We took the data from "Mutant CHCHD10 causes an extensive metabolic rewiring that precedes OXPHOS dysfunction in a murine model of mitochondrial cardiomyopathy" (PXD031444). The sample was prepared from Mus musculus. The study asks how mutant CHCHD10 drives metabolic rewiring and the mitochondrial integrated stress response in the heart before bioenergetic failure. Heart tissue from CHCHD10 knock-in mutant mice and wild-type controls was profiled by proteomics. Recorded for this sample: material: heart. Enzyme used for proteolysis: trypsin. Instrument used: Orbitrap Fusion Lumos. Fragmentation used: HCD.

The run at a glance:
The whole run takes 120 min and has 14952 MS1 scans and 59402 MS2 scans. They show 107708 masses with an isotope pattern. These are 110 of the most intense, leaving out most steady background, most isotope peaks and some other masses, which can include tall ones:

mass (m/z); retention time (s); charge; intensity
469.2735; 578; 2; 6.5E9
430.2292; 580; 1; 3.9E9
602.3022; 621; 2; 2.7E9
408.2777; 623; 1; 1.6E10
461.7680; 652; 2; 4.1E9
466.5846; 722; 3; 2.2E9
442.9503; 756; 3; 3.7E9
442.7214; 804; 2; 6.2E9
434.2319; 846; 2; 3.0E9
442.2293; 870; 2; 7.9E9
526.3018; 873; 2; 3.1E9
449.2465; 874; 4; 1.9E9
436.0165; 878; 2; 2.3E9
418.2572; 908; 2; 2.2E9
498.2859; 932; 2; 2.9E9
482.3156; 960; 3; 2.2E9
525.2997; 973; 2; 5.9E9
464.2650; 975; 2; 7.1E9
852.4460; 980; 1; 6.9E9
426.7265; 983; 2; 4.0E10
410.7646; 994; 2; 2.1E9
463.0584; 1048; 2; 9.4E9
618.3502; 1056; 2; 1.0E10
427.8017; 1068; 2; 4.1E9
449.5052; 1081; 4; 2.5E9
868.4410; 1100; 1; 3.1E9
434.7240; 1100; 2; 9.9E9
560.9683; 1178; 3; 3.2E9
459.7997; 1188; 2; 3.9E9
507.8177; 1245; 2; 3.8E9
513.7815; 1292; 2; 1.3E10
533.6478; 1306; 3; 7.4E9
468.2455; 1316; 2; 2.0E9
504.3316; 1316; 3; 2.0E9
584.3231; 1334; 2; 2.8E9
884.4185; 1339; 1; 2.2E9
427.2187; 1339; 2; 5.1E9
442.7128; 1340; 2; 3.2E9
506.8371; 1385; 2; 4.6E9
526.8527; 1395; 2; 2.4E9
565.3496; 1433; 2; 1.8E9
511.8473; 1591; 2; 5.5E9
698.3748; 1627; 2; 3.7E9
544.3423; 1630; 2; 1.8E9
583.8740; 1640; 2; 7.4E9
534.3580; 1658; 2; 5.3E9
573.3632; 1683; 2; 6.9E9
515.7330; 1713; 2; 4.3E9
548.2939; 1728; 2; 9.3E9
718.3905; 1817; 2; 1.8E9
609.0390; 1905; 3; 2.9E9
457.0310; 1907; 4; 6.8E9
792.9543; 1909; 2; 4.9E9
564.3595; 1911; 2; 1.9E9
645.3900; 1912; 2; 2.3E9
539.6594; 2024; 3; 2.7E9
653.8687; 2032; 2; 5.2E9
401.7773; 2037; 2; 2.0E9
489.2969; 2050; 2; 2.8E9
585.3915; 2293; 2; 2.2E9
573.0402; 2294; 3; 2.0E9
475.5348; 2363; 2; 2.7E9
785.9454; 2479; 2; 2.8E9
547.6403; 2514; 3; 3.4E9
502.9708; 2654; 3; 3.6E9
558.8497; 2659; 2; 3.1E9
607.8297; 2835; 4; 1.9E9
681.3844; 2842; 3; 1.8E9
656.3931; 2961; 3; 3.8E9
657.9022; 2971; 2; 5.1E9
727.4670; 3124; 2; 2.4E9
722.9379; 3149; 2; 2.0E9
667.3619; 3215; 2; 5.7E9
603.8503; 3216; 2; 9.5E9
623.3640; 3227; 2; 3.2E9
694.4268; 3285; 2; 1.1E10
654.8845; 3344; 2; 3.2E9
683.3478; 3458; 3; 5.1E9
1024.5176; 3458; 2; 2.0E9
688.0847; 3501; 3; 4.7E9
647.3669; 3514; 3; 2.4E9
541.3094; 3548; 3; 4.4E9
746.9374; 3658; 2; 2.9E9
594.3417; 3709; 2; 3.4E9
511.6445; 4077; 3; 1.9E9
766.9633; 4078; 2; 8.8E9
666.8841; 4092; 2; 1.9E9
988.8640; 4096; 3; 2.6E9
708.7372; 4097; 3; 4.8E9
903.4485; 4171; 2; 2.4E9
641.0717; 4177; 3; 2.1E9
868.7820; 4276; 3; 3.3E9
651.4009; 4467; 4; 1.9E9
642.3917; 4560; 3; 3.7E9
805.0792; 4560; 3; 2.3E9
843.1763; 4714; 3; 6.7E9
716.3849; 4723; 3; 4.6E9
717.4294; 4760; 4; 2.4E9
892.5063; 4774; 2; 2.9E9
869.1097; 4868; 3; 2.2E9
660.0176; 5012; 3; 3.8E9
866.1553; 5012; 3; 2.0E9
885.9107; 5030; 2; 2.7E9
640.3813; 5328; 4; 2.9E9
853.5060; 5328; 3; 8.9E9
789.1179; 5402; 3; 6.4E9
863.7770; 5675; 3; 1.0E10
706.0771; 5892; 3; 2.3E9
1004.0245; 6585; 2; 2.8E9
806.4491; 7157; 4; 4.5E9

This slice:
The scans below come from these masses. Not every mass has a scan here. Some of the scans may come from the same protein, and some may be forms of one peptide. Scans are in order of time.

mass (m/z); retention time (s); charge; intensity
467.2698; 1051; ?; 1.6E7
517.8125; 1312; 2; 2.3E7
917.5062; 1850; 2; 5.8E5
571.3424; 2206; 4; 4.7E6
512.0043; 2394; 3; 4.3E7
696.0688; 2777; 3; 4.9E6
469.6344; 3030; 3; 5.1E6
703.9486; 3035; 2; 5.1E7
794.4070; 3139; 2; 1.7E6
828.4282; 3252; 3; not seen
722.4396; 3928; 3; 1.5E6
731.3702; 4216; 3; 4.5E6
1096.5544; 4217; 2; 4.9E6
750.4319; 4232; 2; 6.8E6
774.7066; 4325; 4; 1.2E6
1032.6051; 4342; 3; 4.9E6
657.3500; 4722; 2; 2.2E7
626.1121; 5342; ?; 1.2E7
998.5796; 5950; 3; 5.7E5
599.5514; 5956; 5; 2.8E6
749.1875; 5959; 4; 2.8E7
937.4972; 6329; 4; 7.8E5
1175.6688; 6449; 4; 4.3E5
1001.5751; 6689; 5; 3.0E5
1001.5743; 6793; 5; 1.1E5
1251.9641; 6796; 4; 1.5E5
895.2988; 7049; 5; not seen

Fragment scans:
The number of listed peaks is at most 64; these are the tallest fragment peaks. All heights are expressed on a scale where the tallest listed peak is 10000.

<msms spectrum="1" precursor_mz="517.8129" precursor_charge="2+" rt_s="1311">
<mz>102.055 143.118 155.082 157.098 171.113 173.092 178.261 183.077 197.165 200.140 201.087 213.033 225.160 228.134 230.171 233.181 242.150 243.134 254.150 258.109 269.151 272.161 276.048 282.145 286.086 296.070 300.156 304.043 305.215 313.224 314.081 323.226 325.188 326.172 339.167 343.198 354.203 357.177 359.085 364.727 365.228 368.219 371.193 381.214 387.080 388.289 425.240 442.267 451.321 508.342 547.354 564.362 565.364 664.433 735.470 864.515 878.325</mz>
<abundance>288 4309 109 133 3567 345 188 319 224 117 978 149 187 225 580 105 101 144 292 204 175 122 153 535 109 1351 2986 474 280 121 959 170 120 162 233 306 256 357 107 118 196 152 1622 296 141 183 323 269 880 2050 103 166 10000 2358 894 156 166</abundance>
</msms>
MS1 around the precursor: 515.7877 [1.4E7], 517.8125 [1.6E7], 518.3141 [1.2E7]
Rank 1: GIEAVGGK(tmtpro)
How sure: 0.99
Also possible: -
Source protein: Cytochrome b-c1 complex subunit 2, mitochondrial (Uqcrc2, Q9DB77)
Peak assignments:
451.32 y1
508.34 y2
565.36 y3
664.43 y4
735.47 y5
864.52 y6
171.11 b2
300.16 b3
371.19 b4
547.35 y3-H2O
282.15 b3-H2O
143.12 a2
272.16 a3
343.20 a4
157.10 internal VG
173.09 internal EA-CO
183.08 internal EA-H2O
201.09 internal EA
228.13 internal AVG
243.13 internal IE
357.18 internal EAVG
102.06 imm. E
305.22 intact tag

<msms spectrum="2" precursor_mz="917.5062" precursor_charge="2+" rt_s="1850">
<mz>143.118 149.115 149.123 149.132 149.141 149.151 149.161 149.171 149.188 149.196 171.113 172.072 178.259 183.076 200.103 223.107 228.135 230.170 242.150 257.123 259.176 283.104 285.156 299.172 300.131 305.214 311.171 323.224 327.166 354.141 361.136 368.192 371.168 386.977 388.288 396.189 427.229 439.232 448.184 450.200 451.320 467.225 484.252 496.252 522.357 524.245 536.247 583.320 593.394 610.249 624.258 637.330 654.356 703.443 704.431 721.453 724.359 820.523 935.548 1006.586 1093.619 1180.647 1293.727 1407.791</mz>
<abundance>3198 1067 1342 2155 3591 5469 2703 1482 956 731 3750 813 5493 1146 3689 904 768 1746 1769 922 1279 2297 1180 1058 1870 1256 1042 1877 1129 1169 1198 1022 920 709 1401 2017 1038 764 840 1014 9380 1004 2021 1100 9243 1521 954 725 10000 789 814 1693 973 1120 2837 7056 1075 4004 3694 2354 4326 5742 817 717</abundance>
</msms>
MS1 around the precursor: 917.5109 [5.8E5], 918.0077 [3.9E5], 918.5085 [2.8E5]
Rank 1: AVAQGNLSSADVQAAK(tmtpro)
How sure: 0.98
Also possible: -
Source protein: Cytochrome b-c1 complex subunit 2, mitochondrial (Uqcrc2, Q9DB77)
Peak assignments:
451.32 y1
522.36 y2
593.39 y3
721.45 y4
820.52 y5
935.55 y6
1006.59 y7
1093.62 y8
1180.65 y9
1293.73 y10
171.11 b2
242.15 b3
427.23 b5
654.36 b7
703.44 y4-H2O
704.43 y4-NH3
524.25 b6-NH3
637.33 b7-NH3
724.36 b8-NH3
143.12 a2
172.07 internal GN
200.10 internal AQ
228.14 internal NL
257.12 internal AQG
285.16 internal GNL
299.17 internal VAQ
300.13 internal QGN
361.14 internal SSAD
371.17 internal AQGN
305.21 intact tag

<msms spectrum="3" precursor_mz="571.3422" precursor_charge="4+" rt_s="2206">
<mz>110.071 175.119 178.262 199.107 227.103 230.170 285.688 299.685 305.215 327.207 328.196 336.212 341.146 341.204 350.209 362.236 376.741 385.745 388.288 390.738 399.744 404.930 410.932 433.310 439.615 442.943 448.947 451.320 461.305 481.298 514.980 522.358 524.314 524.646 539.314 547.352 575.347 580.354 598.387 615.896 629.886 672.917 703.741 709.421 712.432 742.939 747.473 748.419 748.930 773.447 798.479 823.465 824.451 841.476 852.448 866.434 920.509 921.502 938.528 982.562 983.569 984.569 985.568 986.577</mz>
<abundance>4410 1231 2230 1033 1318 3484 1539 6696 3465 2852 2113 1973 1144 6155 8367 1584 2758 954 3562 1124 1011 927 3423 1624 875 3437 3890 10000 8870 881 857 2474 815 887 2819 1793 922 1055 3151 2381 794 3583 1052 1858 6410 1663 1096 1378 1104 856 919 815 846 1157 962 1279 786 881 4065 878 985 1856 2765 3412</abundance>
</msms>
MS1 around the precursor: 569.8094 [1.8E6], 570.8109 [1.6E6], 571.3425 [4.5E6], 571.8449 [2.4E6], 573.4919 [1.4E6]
Rank 1: (tmtpro)-GVHTVK(tmtpro)NPENFK(tmtpro)
How sure: 0.99
Also possible: -
Source protein: Lysosome-associated membrane glycoprotein 2 (Lamp2, P17047)
Peak assignments:
451.32 y1
598.39 y2
712.43 y3
841.48 y4
938.53 y5
742.94 y7 2+
362.24 b1
461.31 b2
299.69 b3 2+
350.21 b4 2+
798.48 b5
399.74 b5 2+
615.90 b6 2+
410.93 b6 3+
672.92 b7 2+
448.95 b7 3+
481.30 b8 3+
524.31 b9 3+
823.47 y4-H2O
824.45 y4-NH3
920.51 y5-H2O
921.50 y5-NH3
580.35 b3-H2O
341.20 b4-H2O 2+
390.74 b5-H2O 2+
433.31 a2
199.11 internal PE-CO
227.10 internal PE
341.15 internal NPE
547.35 internal K(tmtpro)N
747.47 internal TVK(tmtpro)N
773.45 internal K(tmtpro)NPE
110.07 imm. H
305.22 intact tag
524.65 b9 3+ isotope

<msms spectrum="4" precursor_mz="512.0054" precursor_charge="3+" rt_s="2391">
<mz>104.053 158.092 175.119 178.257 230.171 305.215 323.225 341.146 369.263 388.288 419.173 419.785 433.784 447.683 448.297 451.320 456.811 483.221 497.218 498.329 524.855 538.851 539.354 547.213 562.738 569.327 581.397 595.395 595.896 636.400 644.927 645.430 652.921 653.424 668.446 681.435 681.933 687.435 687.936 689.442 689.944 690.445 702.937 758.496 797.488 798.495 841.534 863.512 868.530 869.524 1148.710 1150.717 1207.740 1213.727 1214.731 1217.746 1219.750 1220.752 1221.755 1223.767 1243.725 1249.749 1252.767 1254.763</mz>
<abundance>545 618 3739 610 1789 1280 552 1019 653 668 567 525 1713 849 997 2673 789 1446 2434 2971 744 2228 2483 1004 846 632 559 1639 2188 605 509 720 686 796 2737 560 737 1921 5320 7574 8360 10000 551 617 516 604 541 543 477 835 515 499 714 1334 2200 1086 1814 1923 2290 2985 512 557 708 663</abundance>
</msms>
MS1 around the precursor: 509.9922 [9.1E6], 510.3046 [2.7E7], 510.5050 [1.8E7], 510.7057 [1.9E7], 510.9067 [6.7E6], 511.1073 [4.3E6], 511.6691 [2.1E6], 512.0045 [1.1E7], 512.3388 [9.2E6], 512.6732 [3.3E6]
Rank 1: (tmtpro)-K(tmtpro)EPLIVAR
How sure: 0.90
Also possible: -
Source protein: Probable cysteine--tRNA ligase, mitochondrial (Cars2, Q8BYM8)
Peak assignments:
175.12 y1
668.45 y6
797.49 y7
369.26 b1 2+
433.78 b2 2+
538.85 b4 2+
595.40 b5 2+
644.93 b6 2+
158.09 y1-NH3
305.22 intact tag
539.35 b4 2+ isotope
595.90 b5 2+ isotope
645.43 b6 2+ isotope

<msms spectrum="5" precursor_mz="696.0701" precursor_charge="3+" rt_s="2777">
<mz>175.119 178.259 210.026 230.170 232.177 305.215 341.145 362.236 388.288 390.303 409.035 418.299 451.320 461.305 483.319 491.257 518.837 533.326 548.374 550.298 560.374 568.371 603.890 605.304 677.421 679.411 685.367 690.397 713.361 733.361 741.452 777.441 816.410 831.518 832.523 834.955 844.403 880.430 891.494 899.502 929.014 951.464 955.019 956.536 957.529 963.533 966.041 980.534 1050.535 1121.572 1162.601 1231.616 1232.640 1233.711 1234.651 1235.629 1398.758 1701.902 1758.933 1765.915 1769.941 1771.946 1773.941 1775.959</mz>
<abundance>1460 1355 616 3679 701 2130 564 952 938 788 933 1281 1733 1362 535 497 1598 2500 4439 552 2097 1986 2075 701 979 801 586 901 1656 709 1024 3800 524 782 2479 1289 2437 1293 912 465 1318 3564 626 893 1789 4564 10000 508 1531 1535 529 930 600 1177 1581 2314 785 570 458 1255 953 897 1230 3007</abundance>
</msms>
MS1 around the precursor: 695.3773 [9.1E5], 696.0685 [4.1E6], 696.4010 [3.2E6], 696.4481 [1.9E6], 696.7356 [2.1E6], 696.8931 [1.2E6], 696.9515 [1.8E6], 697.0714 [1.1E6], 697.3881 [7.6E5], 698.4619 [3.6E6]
Rank 1: (tmtpro)-IDK(tmtpro)AVAFQNSQTR
How sure: 0.99
Also possible: -
Source protein: Cytochrome b-c1 complex subunit 2, mitochondrial (Uqcrc2, Q9DB77)
Peak assignments:
175.12 y1
491.26 y4
605.30 y5
733.36 y6
880.43 y7
951.46 y8
1050.54 y9
1121.57 y10
777.44 y11 2+
834.96 y12 2+
418.30 b1
533.33 b2
483.32 b3 2+
518.84 b4 2+
568.37 b5 2+
603.89 b6 2+
677.42 b7 2+
741.45 b8 2+
956.54 b12 2+
390.30 a1
690.40 precursor-NH3 3+
305.22 intact tag

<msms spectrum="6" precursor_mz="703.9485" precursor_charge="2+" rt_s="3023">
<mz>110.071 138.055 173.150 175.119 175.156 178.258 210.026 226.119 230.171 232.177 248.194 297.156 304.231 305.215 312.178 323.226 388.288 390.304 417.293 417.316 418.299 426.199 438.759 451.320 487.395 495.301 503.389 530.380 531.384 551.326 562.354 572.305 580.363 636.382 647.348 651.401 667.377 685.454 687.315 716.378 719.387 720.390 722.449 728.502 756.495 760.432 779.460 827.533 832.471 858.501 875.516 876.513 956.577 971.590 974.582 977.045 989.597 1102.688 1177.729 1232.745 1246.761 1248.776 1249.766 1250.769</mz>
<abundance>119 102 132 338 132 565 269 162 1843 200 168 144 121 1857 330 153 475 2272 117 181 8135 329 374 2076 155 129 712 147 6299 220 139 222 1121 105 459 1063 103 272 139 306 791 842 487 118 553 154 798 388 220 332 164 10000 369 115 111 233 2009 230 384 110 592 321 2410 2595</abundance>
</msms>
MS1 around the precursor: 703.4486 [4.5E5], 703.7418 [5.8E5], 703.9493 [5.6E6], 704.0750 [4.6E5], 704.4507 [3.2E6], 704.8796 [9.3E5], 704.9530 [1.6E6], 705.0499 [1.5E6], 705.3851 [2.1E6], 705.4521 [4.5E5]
Rank 1: (tmtpro)-IIPGAAEK(tmtpro)
How sure: 0.99
Also possible: -
Source protein: Septin-2 (Septin2, P42208)
Peak assignments:
451.32 y1
580.36 y2
651.40 y3
779.46 y5
876.51 y6
438.76 y6 2+
989.60 y7
495.30 y7 2+
418.30 b1
531.38 b2
685.45 b4
756.50 b5
827.53 b6
956.58 b7
562.35 y2-H2O
858.50 y6-H2O
971.59 y7-H2O
390.30 a1
503.39 a2
728.50 a5
226.12 internal PGA
297.16 internal PGAA
426.20 internal PGAAE
305.22 intact tag

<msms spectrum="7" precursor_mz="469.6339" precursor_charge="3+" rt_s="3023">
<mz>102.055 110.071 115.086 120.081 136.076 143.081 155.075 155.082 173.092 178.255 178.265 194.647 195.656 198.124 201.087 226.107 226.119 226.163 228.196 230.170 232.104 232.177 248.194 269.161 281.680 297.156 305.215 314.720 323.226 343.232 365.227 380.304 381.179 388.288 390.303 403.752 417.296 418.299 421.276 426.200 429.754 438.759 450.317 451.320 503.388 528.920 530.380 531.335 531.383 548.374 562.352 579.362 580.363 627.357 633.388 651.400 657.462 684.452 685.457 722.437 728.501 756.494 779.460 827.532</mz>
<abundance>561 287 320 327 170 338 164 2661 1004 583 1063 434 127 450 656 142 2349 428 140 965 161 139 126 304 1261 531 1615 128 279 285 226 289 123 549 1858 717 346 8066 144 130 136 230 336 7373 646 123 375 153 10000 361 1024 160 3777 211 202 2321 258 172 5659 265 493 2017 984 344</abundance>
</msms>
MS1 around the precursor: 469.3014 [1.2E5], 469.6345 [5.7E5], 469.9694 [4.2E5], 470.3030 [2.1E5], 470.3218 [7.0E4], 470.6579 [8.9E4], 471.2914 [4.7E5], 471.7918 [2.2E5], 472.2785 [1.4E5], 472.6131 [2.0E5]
The same neutral mass as scan 6, at another charge and at about the same time. The peaks in common include scan 6's b4, b5, b6, y1, y2, y3, y5 and y6 2+.
Rank 1: (tmtpro)-IIPGAAEK(tmtpro)
How sure: 0.99
Also possible: -
Source protein: Septin-2 (Septin2, P42208)
Peak assignments:
451.32 y1
226.16 y1 2+
580.36 y2
651.40 y3
722.44 y4
779.46 y5
438.76 y6 2+
418.30 b1
531.38 b2
685.46 b4
756.49 b5
827.53 b6
562.35 y2-H2O
281.68 y2-H2O 2+
633.39 y3-H2O
429.75 y6-H2O 2+
390.30 a1
503.39 a2
657.46 a4
728.50 a5
115.09 internal AA-CO
143.08 internal AA
155.08 internal PG
173.09 internal AE-CO
201.09 internal AE
226.12 internal PGA
297.16 internal PGAA
426.20 internal PGAAE
102.06 imm. E
305.22 intact tag

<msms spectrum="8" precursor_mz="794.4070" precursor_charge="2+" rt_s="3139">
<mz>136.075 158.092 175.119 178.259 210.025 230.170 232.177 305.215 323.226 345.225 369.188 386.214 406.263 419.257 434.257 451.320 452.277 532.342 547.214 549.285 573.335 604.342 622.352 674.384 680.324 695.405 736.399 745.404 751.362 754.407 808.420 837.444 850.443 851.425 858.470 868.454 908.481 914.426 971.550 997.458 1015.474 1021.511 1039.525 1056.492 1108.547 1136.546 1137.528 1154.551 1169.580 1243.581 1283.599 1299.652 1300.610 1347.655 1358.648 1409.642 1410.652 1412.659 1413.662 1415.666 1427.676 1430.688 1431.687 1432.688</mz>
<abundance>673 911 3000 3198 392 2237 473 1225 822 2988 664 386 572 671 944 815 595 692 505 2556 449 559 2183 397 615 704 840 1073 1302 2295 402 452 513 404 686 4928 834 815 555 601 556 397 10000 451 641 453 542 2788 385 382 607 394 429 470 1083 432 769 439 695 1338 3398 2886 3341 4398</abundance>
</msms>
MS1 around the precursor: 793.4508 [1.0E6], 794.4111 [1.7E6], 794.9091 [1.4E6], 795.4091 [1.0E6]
Rank 1: (tmtpro)-EN(deam)MAYTVEGIR
How sure: 0.99
Also possible: -
Source protein: Cytochrome b-c1 complex subunit 2, mitochondrial (Uqcrc2, Q9DB77)
Peak assignments:
175.12 y1
345.23 y3
573.34 y5
674.38 y6
837.44 y7
908.48 y8
1039.53 y9
1154.55 y10
434.26 b1
549.29 b2
680.32 b3
751.36 b4
914.43 b5
1015.47 b6
1243.58 b8
1300.61 b9
158.09 y1-NH3
1021.51 y9-H2O
1136.55 y10-H2O
1137.53 y10-NH3
997.46 b6-H2O
406.26 a1
136.08 imm. Y
305.22 intact tag

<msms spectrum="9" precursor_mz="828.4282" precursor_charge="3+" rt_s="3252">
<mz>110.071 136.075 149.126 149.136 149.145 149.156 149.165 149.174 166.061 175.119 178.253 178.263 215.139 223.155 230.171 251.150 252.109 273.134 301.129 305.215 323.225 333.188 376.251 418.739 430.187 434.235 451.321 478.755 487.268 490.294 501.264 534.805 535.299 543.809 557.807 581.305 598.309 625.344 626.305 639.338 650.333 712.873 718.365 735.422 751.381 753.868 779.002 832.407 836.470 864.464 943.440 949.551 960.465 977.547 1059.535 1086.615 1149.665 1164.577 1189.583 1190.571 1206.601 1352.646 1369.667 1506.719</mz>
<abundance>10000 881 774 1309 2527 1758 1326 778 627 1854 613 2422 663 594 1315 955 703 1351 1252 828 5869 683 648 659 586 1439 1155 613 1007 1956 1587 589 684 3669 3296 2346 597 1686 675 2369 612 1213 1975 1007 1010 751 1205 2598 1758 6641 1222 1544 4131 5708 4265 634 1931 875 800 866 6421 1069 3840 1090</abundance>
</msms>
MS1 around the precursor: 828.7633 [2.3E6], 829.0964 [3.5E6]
Rank 1: (tmtpro)-ITSEELHYFVQNHFTSAR
How sure: 0.99
Also possible: -
Source protein: Cytochrome b-c1 complex subunit 2, mitochondrial (Uqcrc2, Q9DB77)
Peak assignments:
175.12 y1
333.19 y3
434.24 y4
581.31 y5
718.37 y6
832.41 y7
960.47 y8
1059.54 y9
1206.60 y10
1369.67 y11
1506.72 y12
753.87 y12 2+
735.42 b4
864.46 b5
977.55 b6
557.81 b7 2+
639.34 b8 2+
712.87 b9 2+
943.44 y8-NH3
1189.58 y10-NH3
1352.65 y11-NH3
836.47 a5
949.55 a6
223.16 internal LH-CO
251.15 internal LH
252.11 internal NH
273.13 internal HY-CO
301.13 internal HY
110.07 imm. H
136.08 imm. Y
305.22 intact tag

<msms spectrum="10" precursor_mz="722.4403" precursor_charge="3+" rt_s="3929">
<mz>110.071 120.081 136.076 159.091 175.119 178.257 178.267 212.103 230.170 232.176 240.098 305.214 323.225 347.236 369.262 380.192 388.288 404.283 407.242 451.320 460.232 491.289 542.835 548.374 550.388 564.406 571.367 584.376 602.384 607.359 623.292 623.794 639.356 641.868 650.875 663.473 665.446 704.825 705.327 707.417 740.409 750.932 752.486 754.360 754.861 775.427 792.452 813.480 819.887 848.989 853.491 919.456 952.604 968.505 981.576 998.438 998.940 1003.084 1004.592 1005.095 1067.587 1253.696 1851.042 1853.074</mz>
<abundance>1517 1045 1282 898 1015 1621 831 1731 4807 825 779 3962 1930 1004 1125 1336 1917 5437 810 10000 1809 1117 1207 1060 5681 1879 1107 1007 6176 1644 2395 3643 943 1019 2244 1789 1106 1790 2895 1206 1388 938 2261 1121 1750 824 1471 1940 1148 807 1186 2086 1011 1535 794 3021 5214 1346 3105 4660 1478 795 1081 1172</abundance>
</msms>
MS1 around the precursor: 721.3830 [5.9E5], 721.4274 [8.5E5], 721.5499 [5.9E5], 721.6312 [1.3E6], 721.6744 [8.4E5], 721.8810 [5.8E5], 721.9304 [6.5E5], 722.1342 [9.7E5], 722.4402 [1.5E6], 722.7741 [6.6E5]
Rank 1: (tmtpro)-K(tmtpro)AFEESLSTLK(tmtpro)
How sure: 0.99
Also possible: -
Source protein: Endothelin-converting enzyme 1 (Ece1, Q4PZA2)
Peak assignments:
451.32 y1
564.41 y2
665.45 y3
752.49 y4
952.60 y6
369.26 b1 2+
542.84 b4 2+
607.36 b5 2+
650.88 b6 2+
707.42 b7 2+
750.93 b8 2+
641.87 b6-H2O 2+
792.45 b9-H2O 2+
848.99 b10-H2O 2+
120.08 imm. F
305.21 intact tag

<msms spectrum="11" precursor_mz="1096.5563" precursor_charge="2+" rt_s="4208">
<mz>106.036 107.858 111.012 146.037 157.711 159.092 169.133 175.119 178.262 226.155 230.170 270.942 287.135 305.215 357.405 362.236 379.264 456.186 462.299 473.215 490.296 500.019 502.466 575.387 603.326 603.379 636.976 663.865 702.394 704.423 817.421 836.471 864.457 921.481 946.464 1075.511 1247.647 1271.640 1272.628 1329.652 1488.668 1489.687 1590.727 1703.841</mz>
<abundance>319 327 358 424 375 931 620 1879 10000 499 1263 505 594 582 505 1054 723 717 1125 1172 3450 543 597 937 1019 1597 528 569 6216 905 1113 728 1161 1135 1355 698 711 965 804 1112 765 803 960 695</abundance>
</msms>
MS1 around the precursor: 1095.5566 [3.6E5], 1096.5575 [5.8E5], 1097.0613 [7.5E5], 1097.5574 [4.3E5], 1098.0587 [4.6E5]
Rank 1: (tmtpro)-GQLTC(cam)GPVEEDVLWER
How sure: 0.99
Also possible: -
Source protein: Probable cysteine--tRNA ligase, mitochondrial (Cars2, Q8BYM8)
Peak assignments:
175.12 y1
603.33 y4
702.39 y5
817.42 y6
946.46 y7
1075.51 y8
1488.67 y12
362.24 b1
490.30 b2
603.38 b3
704.42 b4
864.46 b5
921.48 b6
287.14 y2-NH3
473.22 y3-NH3
462.30 a2
575.39 a3
159.09 imm. W
305.22 intact tag

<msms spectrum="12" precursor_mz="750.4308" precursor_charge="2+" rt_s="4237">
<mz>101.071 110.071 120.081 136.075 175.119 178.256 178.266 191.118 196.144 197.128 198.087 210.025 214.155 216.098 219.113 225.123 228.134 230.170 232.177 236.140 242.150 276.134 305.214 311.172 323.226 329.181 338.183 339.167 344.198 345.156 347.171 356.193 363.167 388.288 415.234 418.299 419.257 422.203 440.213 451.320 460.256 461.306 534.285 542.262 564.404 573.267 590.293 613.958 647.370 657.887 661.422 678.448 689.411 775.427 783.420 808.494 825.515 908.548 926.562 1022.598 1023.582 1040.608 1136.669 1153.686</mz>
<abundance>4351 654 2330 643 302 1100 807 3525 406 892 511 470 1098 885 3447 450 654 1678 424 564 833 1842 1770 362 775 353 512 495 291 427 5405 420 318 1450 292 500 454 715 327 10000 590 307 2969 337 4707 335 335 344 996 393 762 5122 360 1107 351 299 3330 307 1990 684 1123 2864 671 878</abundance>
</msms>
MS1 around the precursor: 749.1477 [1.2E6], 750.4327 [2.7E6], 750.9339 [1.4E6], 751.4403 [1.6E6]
Rank 1: AFQINTFNLK(tmtpro)
How sure: 0.99
Also possible: -
Source protein: Lysosome-associated membrane glycoprotein 2 (Lamp2, P17047)
Peak assignments:
451.32 y1
564.40 y2
678.45 y3
825.52 y4
926.56 y5
1040.61 y6
1153.69 y7
219.11 b2
347.17 b3
460.26 b4
661.42 y3-NH3
808.49 y4-NH3
908.55 y5-H2O
1022.60 y6-H2O
1023.58 y6-NH3
1136.67 y7-NH3
191.12 a2
198.09 internal NT-H2O
214.16 internal QI-CO
216.10 internal NT
228.13 internal IN
242.15 internal QI
276.13 internal FQ
311.17 internal INT-H2O
329.18 internal INT
345.16 internal NTF-H2O
356.19 internal QIN
363.17 internal NTF
101.07 imm. Q
120.08 imm. F
305.21 intact tag

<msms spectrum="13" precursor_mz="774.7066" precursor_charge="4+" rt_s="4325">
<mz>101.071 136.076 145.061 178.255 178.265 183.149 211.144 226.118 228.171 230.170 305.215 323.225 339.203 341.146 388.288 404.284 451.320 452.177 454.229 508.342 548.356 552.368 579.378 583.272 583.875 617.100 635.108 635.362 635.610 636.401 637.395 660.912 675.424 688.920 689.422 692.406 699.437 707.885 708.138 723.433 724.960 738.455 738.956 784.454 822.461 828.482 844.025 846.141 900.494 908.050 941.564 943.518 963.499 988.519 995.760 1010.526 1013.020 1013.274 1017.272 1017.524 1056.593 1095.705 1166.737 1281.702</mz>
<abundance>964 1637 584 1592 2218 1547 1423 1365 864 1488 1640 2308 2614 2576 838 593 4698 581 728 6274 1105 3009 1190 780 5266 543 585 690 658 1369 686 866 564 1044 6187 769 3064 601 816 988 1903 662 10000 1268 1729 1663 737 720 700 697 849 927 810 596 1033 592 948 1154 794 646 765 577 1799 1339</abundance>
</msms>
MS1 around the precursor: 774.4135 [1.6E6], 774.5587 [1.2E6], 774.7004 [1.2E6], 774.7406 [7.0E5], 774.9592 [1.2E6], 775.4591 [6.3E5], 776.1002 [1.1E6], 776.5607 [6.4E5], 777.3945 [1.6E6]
Rank 1: (tmtpro)-VK(tmtpro)TSAAPGGVPLQPQDLEFTK(tmtpro)
How sure: 0.99
Also possible: -
Source protein: Cytochrome b-c1 complex subunit 2, mitochondrial (Uqcrc2, Q9DB77)
Peak assignments:
451.32 y1
552.37 y2
699.44 y3
828.48 y4
941.56 y5
1056.59 y6
1281.70 y8
404.28 b1
1095.71 b5
548.36 b5 2+
1166.74 b6
583.88 b6 2+
660.91 b8 2+
689.42 b9 2+
738.96 b10 2+
844.03 b12 2+
908.05 b13 2+
183.15 internal PL-CO
211.14 internal PL
226.12 internal QP
339.20 internal PLQ
341.15 internal PQD
454.23 internal PQDL
583.27 internal PQDLE
101.07 imm. Q
305.22 intact tag

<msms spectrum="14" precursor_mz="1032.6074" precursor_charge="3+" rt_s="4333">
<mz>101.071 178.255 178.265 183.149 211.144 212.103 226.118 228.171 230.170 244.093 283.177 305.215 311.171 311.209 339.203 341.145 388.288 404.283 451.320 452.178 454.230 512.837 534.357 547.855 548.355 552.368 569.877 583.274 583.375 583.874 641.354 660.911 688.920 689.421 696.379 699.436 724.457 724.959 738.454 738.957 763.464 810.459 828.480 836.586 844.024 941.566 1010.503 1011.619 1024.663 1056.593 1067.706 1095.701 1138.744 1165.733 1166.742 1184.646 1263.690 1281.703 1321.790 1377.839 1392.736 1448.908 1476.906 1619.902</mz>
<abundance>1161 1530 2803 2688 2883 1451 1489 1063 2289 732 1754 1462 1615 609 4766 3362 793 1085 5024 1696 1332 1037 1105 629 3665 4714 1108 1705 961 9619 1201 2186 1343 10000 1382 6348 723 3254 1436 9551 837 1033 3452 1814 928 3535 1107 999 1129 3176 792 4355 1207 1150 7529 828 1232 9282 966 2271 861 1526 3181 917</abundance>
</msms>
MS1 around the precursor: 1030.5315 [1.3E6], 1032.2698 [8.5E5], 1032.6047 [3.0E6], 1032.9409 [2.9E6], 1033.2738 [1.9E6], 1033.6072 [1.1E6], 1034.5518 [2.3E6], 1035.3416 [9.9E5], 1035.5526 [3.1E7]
The same neutral mass as scan 13, at another charge and at about the same time. Recurring here: scan 13's b12 2+, y1, y2, y3, y4, y5, y6 and y8.
Rank 1: (tmtpro)-VK(tmtpro)TSAAPGGVPLQPQDLEFTK(tmtpro)
How sure: 0.99
Also possible: -
Source protein: Cytochrome b-c1 complex subunit 2, mitochondrial (Uqcrc2, Q9DB77)
Peak assignments:
451.32 y1
552.37 y2
699.44 y3
828.48 y4
941.57 y5
1056.59 y6
1184.65 y7
1281.70 y8
641.35 y8 2+
1619.90 y11
810.46 y11 2+
404.28 b1
836.59 b2
1024.66 b4
512.84 b4 2+
1095.70 b5
548.36 b5 2+
1166.74 b6
583.87 b6 2+
660.91 b8 2+
1377.84 b9
689.42 b9 2+
1476.91 b10
738.96 b10 2+
844.02 b12 2+
534.36 y2-H2O
1263.69 y8-H2O
1392.74 y9-NH3
696.38 y9-H2O 2+
1067.71 a5
1138.74 a6
1448.91 a10
183.15 internal PL-CO
211.14 internal PL
212.10 internal PGG
226.12 internal QP
244.09 internal QD
311.17 internal PGGV
339.20 internal PLQ
341.15 internal PQD
454.23 internal PQDL
583.27 internal PQDLE
101.07 imm. Q
305.22 intact tag

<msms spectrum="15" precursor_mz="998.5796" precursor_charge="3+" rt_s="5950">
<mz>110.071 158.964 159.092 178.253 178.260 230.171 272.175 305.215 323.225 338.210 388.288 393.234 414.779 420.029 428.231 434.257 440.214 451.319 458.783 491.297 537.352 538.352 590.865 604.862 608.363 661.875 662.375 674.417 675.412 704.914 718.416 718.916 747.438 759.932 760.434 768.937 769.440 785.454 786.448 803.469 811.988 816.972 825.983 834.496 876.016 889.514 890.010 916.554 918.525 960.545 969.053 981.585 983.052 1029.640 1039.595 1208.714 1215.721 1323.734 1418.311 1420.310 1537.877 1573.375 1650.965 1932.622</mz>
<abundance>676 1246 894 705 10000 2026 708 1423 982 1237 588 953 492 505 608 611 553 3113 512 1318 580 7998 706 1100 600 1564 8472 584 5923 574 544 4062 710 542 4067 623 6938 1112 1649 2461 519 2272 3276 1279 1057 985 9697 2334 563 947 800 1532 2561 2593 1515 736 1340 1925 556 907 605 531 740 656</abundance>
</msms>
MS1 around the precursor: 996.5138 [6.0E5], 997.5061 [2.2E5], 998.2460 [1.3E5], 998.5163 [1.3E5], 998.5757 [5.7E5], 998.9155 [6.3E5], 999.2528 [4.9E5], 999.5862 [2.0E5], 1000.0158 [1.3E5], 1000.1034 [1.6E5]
Rank 1: (tmtpro)-EK(tmtpro)DNIDITLQWLIQHSK(tmtpro)
How sure: 0.99
Also possible: -
Source protein: ADP-ribosylation factor-like protein 8A (Arl8a, Q8VEH3) (or a close relative)
Peak assignments:
451.32 y1
538.35 y2
675.41 y3
338.21 y3 2+
803.47 y4
916.55 y5
458.78 y5 2+
1029.64 y6
1215.72 y7
608.36 y7 2+
434.26 b1
981.59 b3
491.30 b3 2+
1208.71 b5
604.86 b5 2+
1323.73 b6
662.38 b6 2+
718.92 b7 2+
1537.88 b8
769.44 b8 2+
1650.97 b9
825.98 b9 2+
890.01 b10 2+
983.05 b11 2+
1039.60 b12 2+
785.45 y4-H2O
786.45 y4-NH3
393.23 y4-H2O 2+
760.43 b8-H2O 2+
816.97 b9-H2O 2+
428.23 internal LQW
110.07 imm. H
159.09 imm. W
305.22 intact tag

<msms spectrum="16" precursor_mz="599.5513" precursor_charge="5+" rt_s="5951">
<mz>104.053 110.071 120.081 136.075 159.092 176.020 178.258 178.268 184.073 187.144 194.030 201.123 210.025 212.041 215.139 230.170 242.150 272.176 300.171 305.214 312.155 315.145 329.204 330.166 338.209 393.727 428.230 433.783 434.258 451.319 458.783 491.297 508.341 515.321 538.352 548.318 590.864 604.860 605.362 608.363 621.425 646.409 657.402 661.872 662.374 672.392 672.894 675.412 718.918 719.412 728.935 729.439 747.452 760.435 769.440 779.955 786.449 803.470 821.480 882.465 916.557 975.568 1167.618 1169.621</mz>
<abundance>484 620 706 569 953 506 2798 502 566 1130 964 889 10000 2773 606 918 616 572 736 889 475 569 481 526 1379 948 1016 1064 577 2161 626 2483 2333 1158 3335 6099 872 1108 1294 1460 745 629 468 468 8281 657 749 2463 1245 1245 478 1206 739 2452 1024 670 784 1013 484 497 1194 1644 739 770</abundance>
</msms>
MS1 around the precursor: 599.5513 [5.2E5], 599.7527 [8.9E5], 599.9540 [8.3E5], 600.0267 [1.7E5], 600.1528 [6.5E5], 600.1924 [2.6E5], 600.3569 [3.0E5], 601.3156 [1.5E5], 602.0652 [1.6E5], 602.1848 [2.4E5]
The same neutral mass as scan 15, in a different charge state and at about the same time. Shared peaks include scan 15's y1, y2, y3, y3 2+, y4, y5, y5 2+ and y7 2+.
Rank 1: (tmtpro)-EK(tmtpro)DNIDITLQWLIQHSK(tmtpro)
How sure: 0.99
Also possible: -
Source protein: ADP-ribosylation factor-like protein 8A (Arl8a, Q8VEH3) (or a close relative)
Peak assignments:
451.32 y1
538.35 y2
675.41 y3
338.21 y3 2+
803.47 y4
916.56 y5
458.78 y5 2+
515.32 y6 2+
608.36 y7 2+
672.39 y8 2+
728.94 y9 2+
434.26 b1
433.78 b2 2+
491.30 b3 2+
548.32 b4 2+
604.86 b5 2+
662.37 b6 2+
718.92 b7 2+
769.44 b8 2+
657.40 y3-H2O
329.20 y3-H2O 2+
786.45 y4-NH3
393.73 y4-NH3 2+
760.44 b8-H2O 2+
187.14 internal IT-CO
215.14 internal IT
242.15 internal LQ
272.18 internal WL-CO
300.17 internal WL
312.16 internal DIT-H2O
315.15 internal QW
330.17 internal DIT
428.23 internal LQW
110.07 imm. H
159.09 imm. W
305.21 intact tag
605.36 b5 2+ isotope
672.89 y8 2+ isotope

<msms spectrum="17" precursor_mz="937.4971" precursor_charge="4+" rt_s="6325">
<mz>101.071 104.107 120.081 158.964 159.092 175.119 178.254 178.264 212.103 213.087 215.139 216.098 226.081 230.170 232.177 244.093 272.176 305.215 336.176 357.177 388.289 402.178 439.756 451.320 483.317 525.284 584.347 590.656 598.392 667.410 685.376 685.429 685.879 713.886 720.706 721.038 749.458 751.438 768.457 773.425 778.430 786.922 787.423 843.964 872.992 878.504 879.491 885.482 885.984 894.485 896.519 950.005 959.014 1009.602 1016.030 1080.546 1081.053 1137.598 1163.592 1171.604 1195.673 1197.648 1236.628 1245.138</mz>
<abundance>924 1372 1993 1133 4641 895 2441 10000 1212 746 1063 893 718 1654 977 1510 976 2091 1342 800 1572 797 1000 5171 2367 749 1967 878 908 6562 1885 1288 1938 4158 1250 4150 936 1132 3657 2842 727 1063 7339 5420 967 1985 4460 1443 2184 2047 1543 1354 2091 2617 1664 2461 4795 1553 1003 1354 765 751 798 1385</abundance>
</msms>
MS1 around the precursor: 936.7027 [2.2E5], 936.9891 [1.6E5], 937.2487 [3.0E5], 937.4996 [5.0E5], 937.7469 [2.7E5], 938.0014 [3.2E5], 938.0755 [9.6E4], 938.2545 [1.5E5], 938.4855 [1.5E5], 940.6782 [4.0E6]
Rank 1: (tmtpro)-K(tmtpro)IDSDSDGFLTENELSQWIQM(ox)SFK(tmtpro)
How sure: 0.90
Also possible: -
Source protein: Reticulocalbin-2 (Rcn2, Q8BP92)
Peak assignments:
451.32 y1
598.39 y2
483.32 b3 2+
584.35 b5 2+
685.38 b7 2+
713.89 b8 2+
787.42 b9 2+
843.96 b10 2+
894.49 b11 2+
959.01 b12 2+
1016.03 b13 2+
1080.55 b14 2+
667.41 y3-H2O
768.46 y4-CH4SO
896.52 y5-CH4SO
1009.60 y6-CH4SO
1195.67 y7-CH4SO
885.48 b11-H2O 2+
885.98 b11-NH3 2+
950.01 b12-H2O 2+
1171.60 b16-H2O 2+
215.14 internal LT
216.10 internal SQ
226.08 internal EN-H2O
244.09 internal EN
357.18 internal NEL
402.18 internal SQW
101.07 imm. Q
120.08 imm. F
159.09 imm. W
305.22 intact tag
685.88 b7 2+ isotope
1081.05 b14 2+ isotope

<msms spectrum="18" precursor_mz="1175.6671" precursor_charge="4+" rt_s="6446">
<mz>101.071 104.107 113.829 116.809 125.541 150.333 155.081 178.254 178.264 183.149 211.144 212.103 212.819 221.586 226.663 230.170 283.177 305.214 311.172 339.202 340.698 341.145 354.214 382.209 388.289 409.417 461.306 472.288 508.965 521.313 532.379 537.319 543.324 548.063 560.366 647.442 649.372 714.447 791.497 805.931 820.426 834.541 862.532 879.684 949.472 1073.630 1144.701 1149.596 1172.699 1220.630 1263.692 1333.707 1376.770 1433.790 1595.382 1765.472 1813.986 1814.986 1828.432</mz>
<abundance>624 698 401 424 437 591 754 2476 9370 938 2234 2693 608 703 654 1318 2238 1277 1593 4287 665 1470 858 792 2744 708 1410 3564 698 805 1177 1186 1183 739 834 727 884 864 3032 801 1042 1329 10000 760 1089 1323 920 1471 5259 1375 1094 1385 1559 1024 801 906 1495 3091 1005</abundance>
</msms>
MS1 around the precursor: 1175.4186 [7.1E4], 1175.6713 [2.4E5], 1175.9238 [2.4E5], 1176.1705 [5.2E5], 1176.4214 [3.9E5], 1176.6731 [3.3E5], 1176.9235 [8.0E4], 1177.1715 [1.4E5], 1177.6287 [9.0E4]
Rank 1: VK(tmtpro)TSAAPGGVPLQPQDLEFTK(tmtpro)LPNGLVIASLENYAPLSR
How sure: 0.90
Also possible: -
Source protein: Cytochrome b-c1 complex subunit 2, mitochondrial (Uqcrc2, Q9DB77)
Peak assignments:
472.29 y4
543.32 y5
820.43 y7
949.47 y8
1149.60 y10
1220.63 y11
1333.71 y12
1813.99 y17
1595.38 y26 2+
532.38 b2
791.50 b5
862.53 b6
1073.63 b9
537.32 b9 2+
1172.70 b10
834.54 a6
1144.70 a10
212.10 internal PGG
311.17 internal PGGV
339.20 internal PLQ
341.15 internal PQD
382.21 internal LPNG
521.31 internal PGGVPL
647.44 internal TK(tmtpro)L
101.07 imm. Q
305.21 intact tag
1814.99 y17 isotope

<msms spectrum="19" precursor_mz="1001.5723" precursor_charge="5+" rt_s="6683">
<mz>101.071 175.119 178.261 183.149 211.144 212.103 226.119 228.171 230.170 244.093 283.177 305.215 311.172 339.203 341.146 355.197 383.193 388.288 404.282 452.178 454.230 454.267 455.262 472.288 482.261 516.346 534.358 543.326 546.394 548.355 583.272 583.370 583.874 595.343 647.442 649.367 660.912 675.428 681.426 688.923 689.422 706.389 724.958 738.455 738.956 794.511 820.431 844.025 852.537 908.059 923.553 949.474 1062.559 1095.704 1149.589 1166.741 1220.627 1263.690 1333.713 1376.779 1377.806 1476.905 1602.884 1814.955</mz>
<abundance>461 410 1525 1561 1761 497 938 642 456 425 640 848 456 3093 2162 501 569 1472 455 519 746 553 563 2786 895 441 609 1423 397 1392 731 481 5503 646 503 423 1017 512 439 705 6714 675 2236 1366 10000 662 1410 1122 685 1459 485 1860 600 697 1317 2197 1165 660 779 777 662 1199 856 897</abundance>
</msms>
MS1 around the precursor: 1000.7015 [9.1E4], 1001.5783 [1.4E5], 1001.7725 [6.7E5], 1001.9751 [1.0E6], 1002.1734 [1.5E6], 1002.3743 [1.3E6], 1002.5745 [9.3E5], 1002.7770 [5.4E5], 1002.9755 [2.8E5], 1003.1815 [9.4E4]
Against scan 18, this peptide measures about 304.19 Da heavier. The peaks in common include that scan's y4, y5, y7, y8, y10, y11 and y12. Moved by the same mass, divided by the ion's charge: that scan's b5 to 1095.70, b6 to 1166.74, b9 2+ to 689.42, b10 to 1476.91.
Rank 1: (tmtpro)-VK(tmtpro)TSAAPGGVPLQPQDLEFTK(tmtpro)LPNGLVIASLENYAPLSR
How sure: 0.99
Also possible: -
Source protein: Cytochrome b-c1 complex subunit 2, mitochondrial (Uqcrc2, Q9DB77)
Peak assignments:
175.12 y1
472.29 y4
543.33 y5
706.39 y6
820.43 y7
949.47 y8
1062.56 y9
1149.59 y10
1220.63 y11
1333.71 y12
1602.88 y15
404.28 b1
1095.70 b5
548.36 b5 2+
1166.74 b6
583.87 b6 2+
660.91 b8 2+
689.42 b9 2+
1476.91 b10
738.96 b10 2+
844.03 b12 2+
908.06 b13 2+
455.26 y4-NH3
183.15 internal PL-CO
211.14 internal PL
212.10 internal PN
226.12 internal QP
244.09 internal QD
311.17 internal PGGV
339.20 internal PLQ
341.15 internal PQD
454.23 internal PQDL
516.35 internal K(tmtpro)T-H2O
534.36 internal K(tmtpro)T
546.39 internal K(tmtpro)L
583.27 internal PQDLE
647.44 internal TK(tmtpro)L
681.43 internal FTK(tmtpro)
794.51 internal FTK(tmtpro)L
101.07 imm. Q
305.22 intact tag

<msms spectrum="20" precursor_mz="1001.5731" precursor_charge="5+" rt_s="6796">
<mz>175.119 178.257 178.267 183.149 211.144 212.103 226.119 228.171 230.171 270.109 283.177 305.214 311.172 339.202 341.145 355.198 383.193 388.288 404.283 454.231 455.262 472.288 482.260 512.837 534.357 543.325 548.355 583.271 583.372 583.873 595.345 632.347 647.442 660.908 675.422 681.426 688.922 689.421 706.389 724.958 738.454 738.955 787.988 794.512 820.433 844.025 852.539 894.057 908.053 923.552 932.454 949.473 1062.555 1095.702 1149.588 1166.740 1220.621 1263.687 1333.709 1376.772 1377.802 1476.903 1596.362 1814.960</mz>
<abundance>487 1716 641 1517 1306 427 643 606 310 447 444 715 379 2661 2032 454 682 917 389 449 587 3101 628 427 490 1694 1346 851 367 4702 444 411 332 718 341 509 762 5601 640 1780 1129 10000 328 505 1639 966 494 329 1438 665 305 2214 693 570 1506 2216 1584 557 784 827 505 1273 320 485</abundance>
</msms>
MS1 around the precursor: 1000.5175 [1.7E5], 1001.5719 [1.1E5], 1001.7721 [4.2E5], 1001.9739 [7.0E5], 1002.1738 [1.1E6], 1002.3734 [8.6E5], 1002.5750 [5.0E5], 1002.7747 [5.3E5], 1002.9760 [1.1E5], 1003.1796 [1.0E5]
The same precursor as scan 19, but 2 min later. Shared peaks include that scan's y5, y6, y7, y8, y9, y10, y11 and y12.
Rank 1: (tmtpro)-VK(tmtpro)TSAAPGGVPLQPQDLEFTK(tmtpro)LPNGLVIASLENYAPLSR
How sure: 0.99
Also possible: -
Source protein: Cytochrome b-c1 complex subunit 2, mitochondrial (Uqcrc2, Q9DB77)
Peak assignments:
175.12 y1
472.29 y4
543.33 y5
706.39 y6
820.43 y7
949.47 y8
1062.56 y9
1149.59 y10
1220.62 y11
1333.71 y12
404.28 b1
512.84 b4 2+
1095.70 b5
548.36 b5 2+
1166.74 b6
583.87 b6 2+
660.91 b8 2+
689.42 b9 2+
1476.90 b10
738.96 b10 2+
844.03 b12 2+
908.05 b13 2+
455.26 y4-NH3
932.45 y8-NH3
183.15 internal PL-CO
211.14 internal PL
212.10 internal PN
226.12 internal QP
311.17 internal PGGV
339.20 internal PLQ
341.15 internal PQD
454.23 internal PQDL
534.36 internal K(tmtpro)T
583.27 internal PQDLE
647.44 internal TK(tmtpro)L
681.43 internal FTK(tmtpro)
794.51 internal FTK(tmtpro)L
305.21 intact tag

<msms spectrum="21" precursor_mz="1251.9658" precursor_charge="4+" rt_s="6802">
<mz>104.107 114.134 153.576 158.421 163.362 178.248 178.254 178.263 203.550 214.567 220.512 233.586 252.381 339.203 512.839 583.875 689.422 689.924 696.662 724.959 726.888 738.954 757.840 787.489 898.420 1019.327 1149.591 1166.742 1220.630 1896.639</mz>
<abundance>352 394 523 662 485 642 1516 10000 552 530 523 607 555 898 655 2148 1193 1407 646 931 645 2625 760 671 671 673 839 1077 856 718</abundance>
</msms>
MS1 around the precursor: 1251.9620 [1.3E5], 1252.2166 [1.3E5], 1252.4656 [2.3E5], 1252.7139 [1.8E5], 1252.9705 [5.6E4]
Rank 1: (tmtpro)-VK(tmtpro)TSAAPGGVPLQPQDLEFTK(tmtpro)LPN(deam)GLVIASLENYAPLSR
How sure: 0.35
Also possible: (tmtpro)-VK(tmtpro)TSAAPGGVPLQPQDLEFTK(tmtpro)LPNGLVIASLENYAPLSR via the M+1 peak 0.20; something else 0.45
Source protein: Cytochrome b-c1 complex subunit 2, mitochondrial (Uqcrc2, Q9DB77), if the peptide is right
Peak assignments, assuming the first:
1149.59 y10
1220.63 y11
512.84 b4 2+
1166.74 b6
583.88 b6 2+
689.42 b9 2+
738.95 b10 2+
787.49 b11 2+
339.20 internal PLQ
689.92 b9 2+ isotope

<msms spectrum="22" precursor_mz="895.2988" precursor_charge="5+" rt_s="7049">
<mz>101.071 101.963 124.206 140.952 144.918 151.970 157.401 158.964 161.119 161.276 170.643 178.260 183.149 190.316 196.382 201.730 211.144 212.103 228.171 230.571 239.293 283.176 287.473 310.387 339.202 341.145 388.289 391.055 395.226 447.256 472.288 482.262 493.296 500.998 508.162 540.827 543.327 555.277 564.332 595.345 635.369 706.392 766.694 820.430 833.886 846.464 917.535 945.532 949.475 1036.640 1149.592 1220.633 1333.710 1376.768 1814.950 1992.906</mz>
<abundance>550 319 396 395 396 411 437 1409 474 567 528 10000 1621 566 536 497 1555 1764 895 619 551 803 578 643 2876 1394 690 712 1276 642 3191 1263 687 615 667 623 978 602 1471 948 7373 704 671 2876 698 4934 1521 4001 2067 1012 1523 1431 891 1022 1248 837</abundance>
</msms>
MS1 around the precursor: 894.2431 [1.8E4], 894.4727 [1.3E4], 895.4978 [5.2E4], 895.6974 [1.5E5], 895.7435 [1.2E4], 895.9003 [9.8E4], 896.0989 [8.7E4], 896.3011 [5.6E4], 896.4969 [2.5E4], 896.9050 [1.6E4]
Compared with scan 18, the neutral mass is about 227.18 Da lighter. The peaks in common include that scan's y4, y5, y7, y8, y10, y11 and y12. Moved by the same mass: scan 18's b9 to 846.46 (b7 here), b10 to 945.53 (b8 here).
Rank 1: (tmtpro)-TSAAPGGVPLQPQDLEFTK(tmtpro)LPNGLVIASLENYAPLSR
How sure: 0.90
Also possible: -
Source protein: Cytochrome b-c1 complex subunit 2, mitochondrial (Uqcrc2, Q9DB77)
Peak assignments:
472.29 y4
543.33 y5
706.39 y6
820.43 y7
949.48 y8
1149.59 y10
1220.63 y11
1333.71 y12
493.30 b2
564.33 b3
635.37 b4
846.46 b7
945.53 b8
917.54 a8
183.15 internal PL-CO
211.14 internal PL
212.10 internal PN
339.20 internal PLQ
341.15 internal PQD
101.07 imm. Q

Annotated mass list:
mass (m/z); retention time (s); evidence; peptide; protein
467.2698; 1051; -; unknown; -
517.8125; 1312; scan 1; GIEAVGGK(tmtpro); Uqcrc2
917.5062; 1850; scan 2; AVAQGNLSSADVQAAK(tmtpro); Uqcrc2
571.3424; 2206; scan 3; (tmtpro)-GVHTVK(tmtpro)NPENFK(tmtpro); Lamp2
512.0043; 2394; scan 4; (tmtpro)-K(tmtpro)EPLIVAR; Cars2
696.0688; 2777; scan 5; (tmtpro)-IDK(tmtpro)AVAFQNSQTR; Uqcrc2
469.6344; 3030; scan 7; (tmtpro)-IIPGAAEK(tmtpro); Septin2
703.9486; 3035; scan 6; (tmtpro)-IIPGAAEK(tmtpro); Septin2
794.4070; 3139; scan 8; (tmtpro)-EN(deam)MAYTVEGIR; Uqcrc2
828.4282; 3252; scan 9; (tmtpro)-ITSEELHYFVQNHFTSAR; Uqcrc2
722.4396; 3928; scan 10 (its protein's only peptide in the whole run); (tmtpro)-K(tmtpro)AFEESLSTLK(tmtpro); Ece1 (rests on one peptide)
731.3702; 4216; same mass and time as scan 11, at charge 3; (tmtpro)-GQLTC(cam)GPVEEDVLWER; Cars2
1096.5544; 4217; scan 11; (tmtpro)-GQLTC(cam)GPVEEDVLWER; Cars2
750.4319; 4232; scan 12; AFQINTFNLK(tmtpro); Lamp2
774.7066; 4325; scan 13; (tmtpro)-VK(tmtpro)TSAAPGGVPLQPQDLEFTK(tmtpro); Uqcrc2
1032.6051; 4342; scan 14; (tmtpro)-VK(tmtpro)TSAAPGGVPLQPQDLEFTK(tmtpro); Uqcrc2
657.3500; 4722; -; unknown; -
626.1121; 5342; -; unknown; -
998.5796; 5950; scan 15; (tmtpro)-EK(tmtpro)DNIDITLQWLIQHSK(tmtpro); Arl8a (or a close relative)
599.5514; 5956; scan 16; (tmtpro)-EK(tmtpro)DNIDITLQWLIQHSK(tmtpro); Arl8a (or a close relative)
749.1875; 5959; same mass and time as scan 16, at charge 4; (tmtpro)-EK(tmtpro)DNIDITLQWLIQHSK(tmtpro); Arl8a (or a close relative)
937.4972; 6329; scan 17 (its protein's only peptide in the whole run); (tmtpro)-K(tmtpro)IDSDSDGFLTENELSQWIQM(ox)SFK(tmtpro); Rcn2 (rests on one peptide)
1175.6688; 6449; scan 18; VK(tmtpro)TSAAPGGVPLQPQDLEFTK(tmtpro)LPNGLVIASLENYAPLSR; Uqcrc2
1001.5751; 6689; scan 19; (tmtpro)-VK(tmtpro)TSAAPGGVPLQPQDLEFTK(tmtpro)LPNGLVIASLENYAPLSR; Uqcrc2
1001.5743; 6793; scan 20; (tmtpro)-VK(tmtpro)TSAAPGGVPLQPQDLEFTK(tmtpro)LPNGLVIASLENYAPLSR; Uqcrc2
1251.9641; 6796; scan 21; (tmtpro)-VK(tmtpro)TSAAPGGVPLQPQDLEFTK(tmtpro)LPN(deam)GLVIASLENYAPLSR (only a guess); Uqcrc2, if the peptide is right
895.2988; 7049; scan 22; (tmtpro)-TSAAPGGVPLQPQDLEFTK(tmtpro)LPNGLVIASLENYAPLSR; Uqcrc2

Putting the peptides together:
- Scans 1, 2, 5, 8, 9, 13, 14, 18, 19, 20 and 22: 8 peptides of Cytochrome b-c1 complex subunit 2, mitochondrial (Uqcrc2, Q9DB77). These scans cover residues 22-60, 102-109, 117-127, 160-172, 200-217 and 360-375 of its 453 residues. Scan 21 may belong here too.
- Scans 3 and 12: 2 peptides of Lysosome-associated membrane glycoprotein 2 (Lamp2, P17047). These scans cover residues 129-140 and 347-356 of its 415 residues.
- Scans 4 and 11: 2 peptides of Probable cysteine--tRNA ligase, mitochondrial (Cars2, Q8BYM8). These scans cover residues 47-54 and 368-383 of its 551 residues.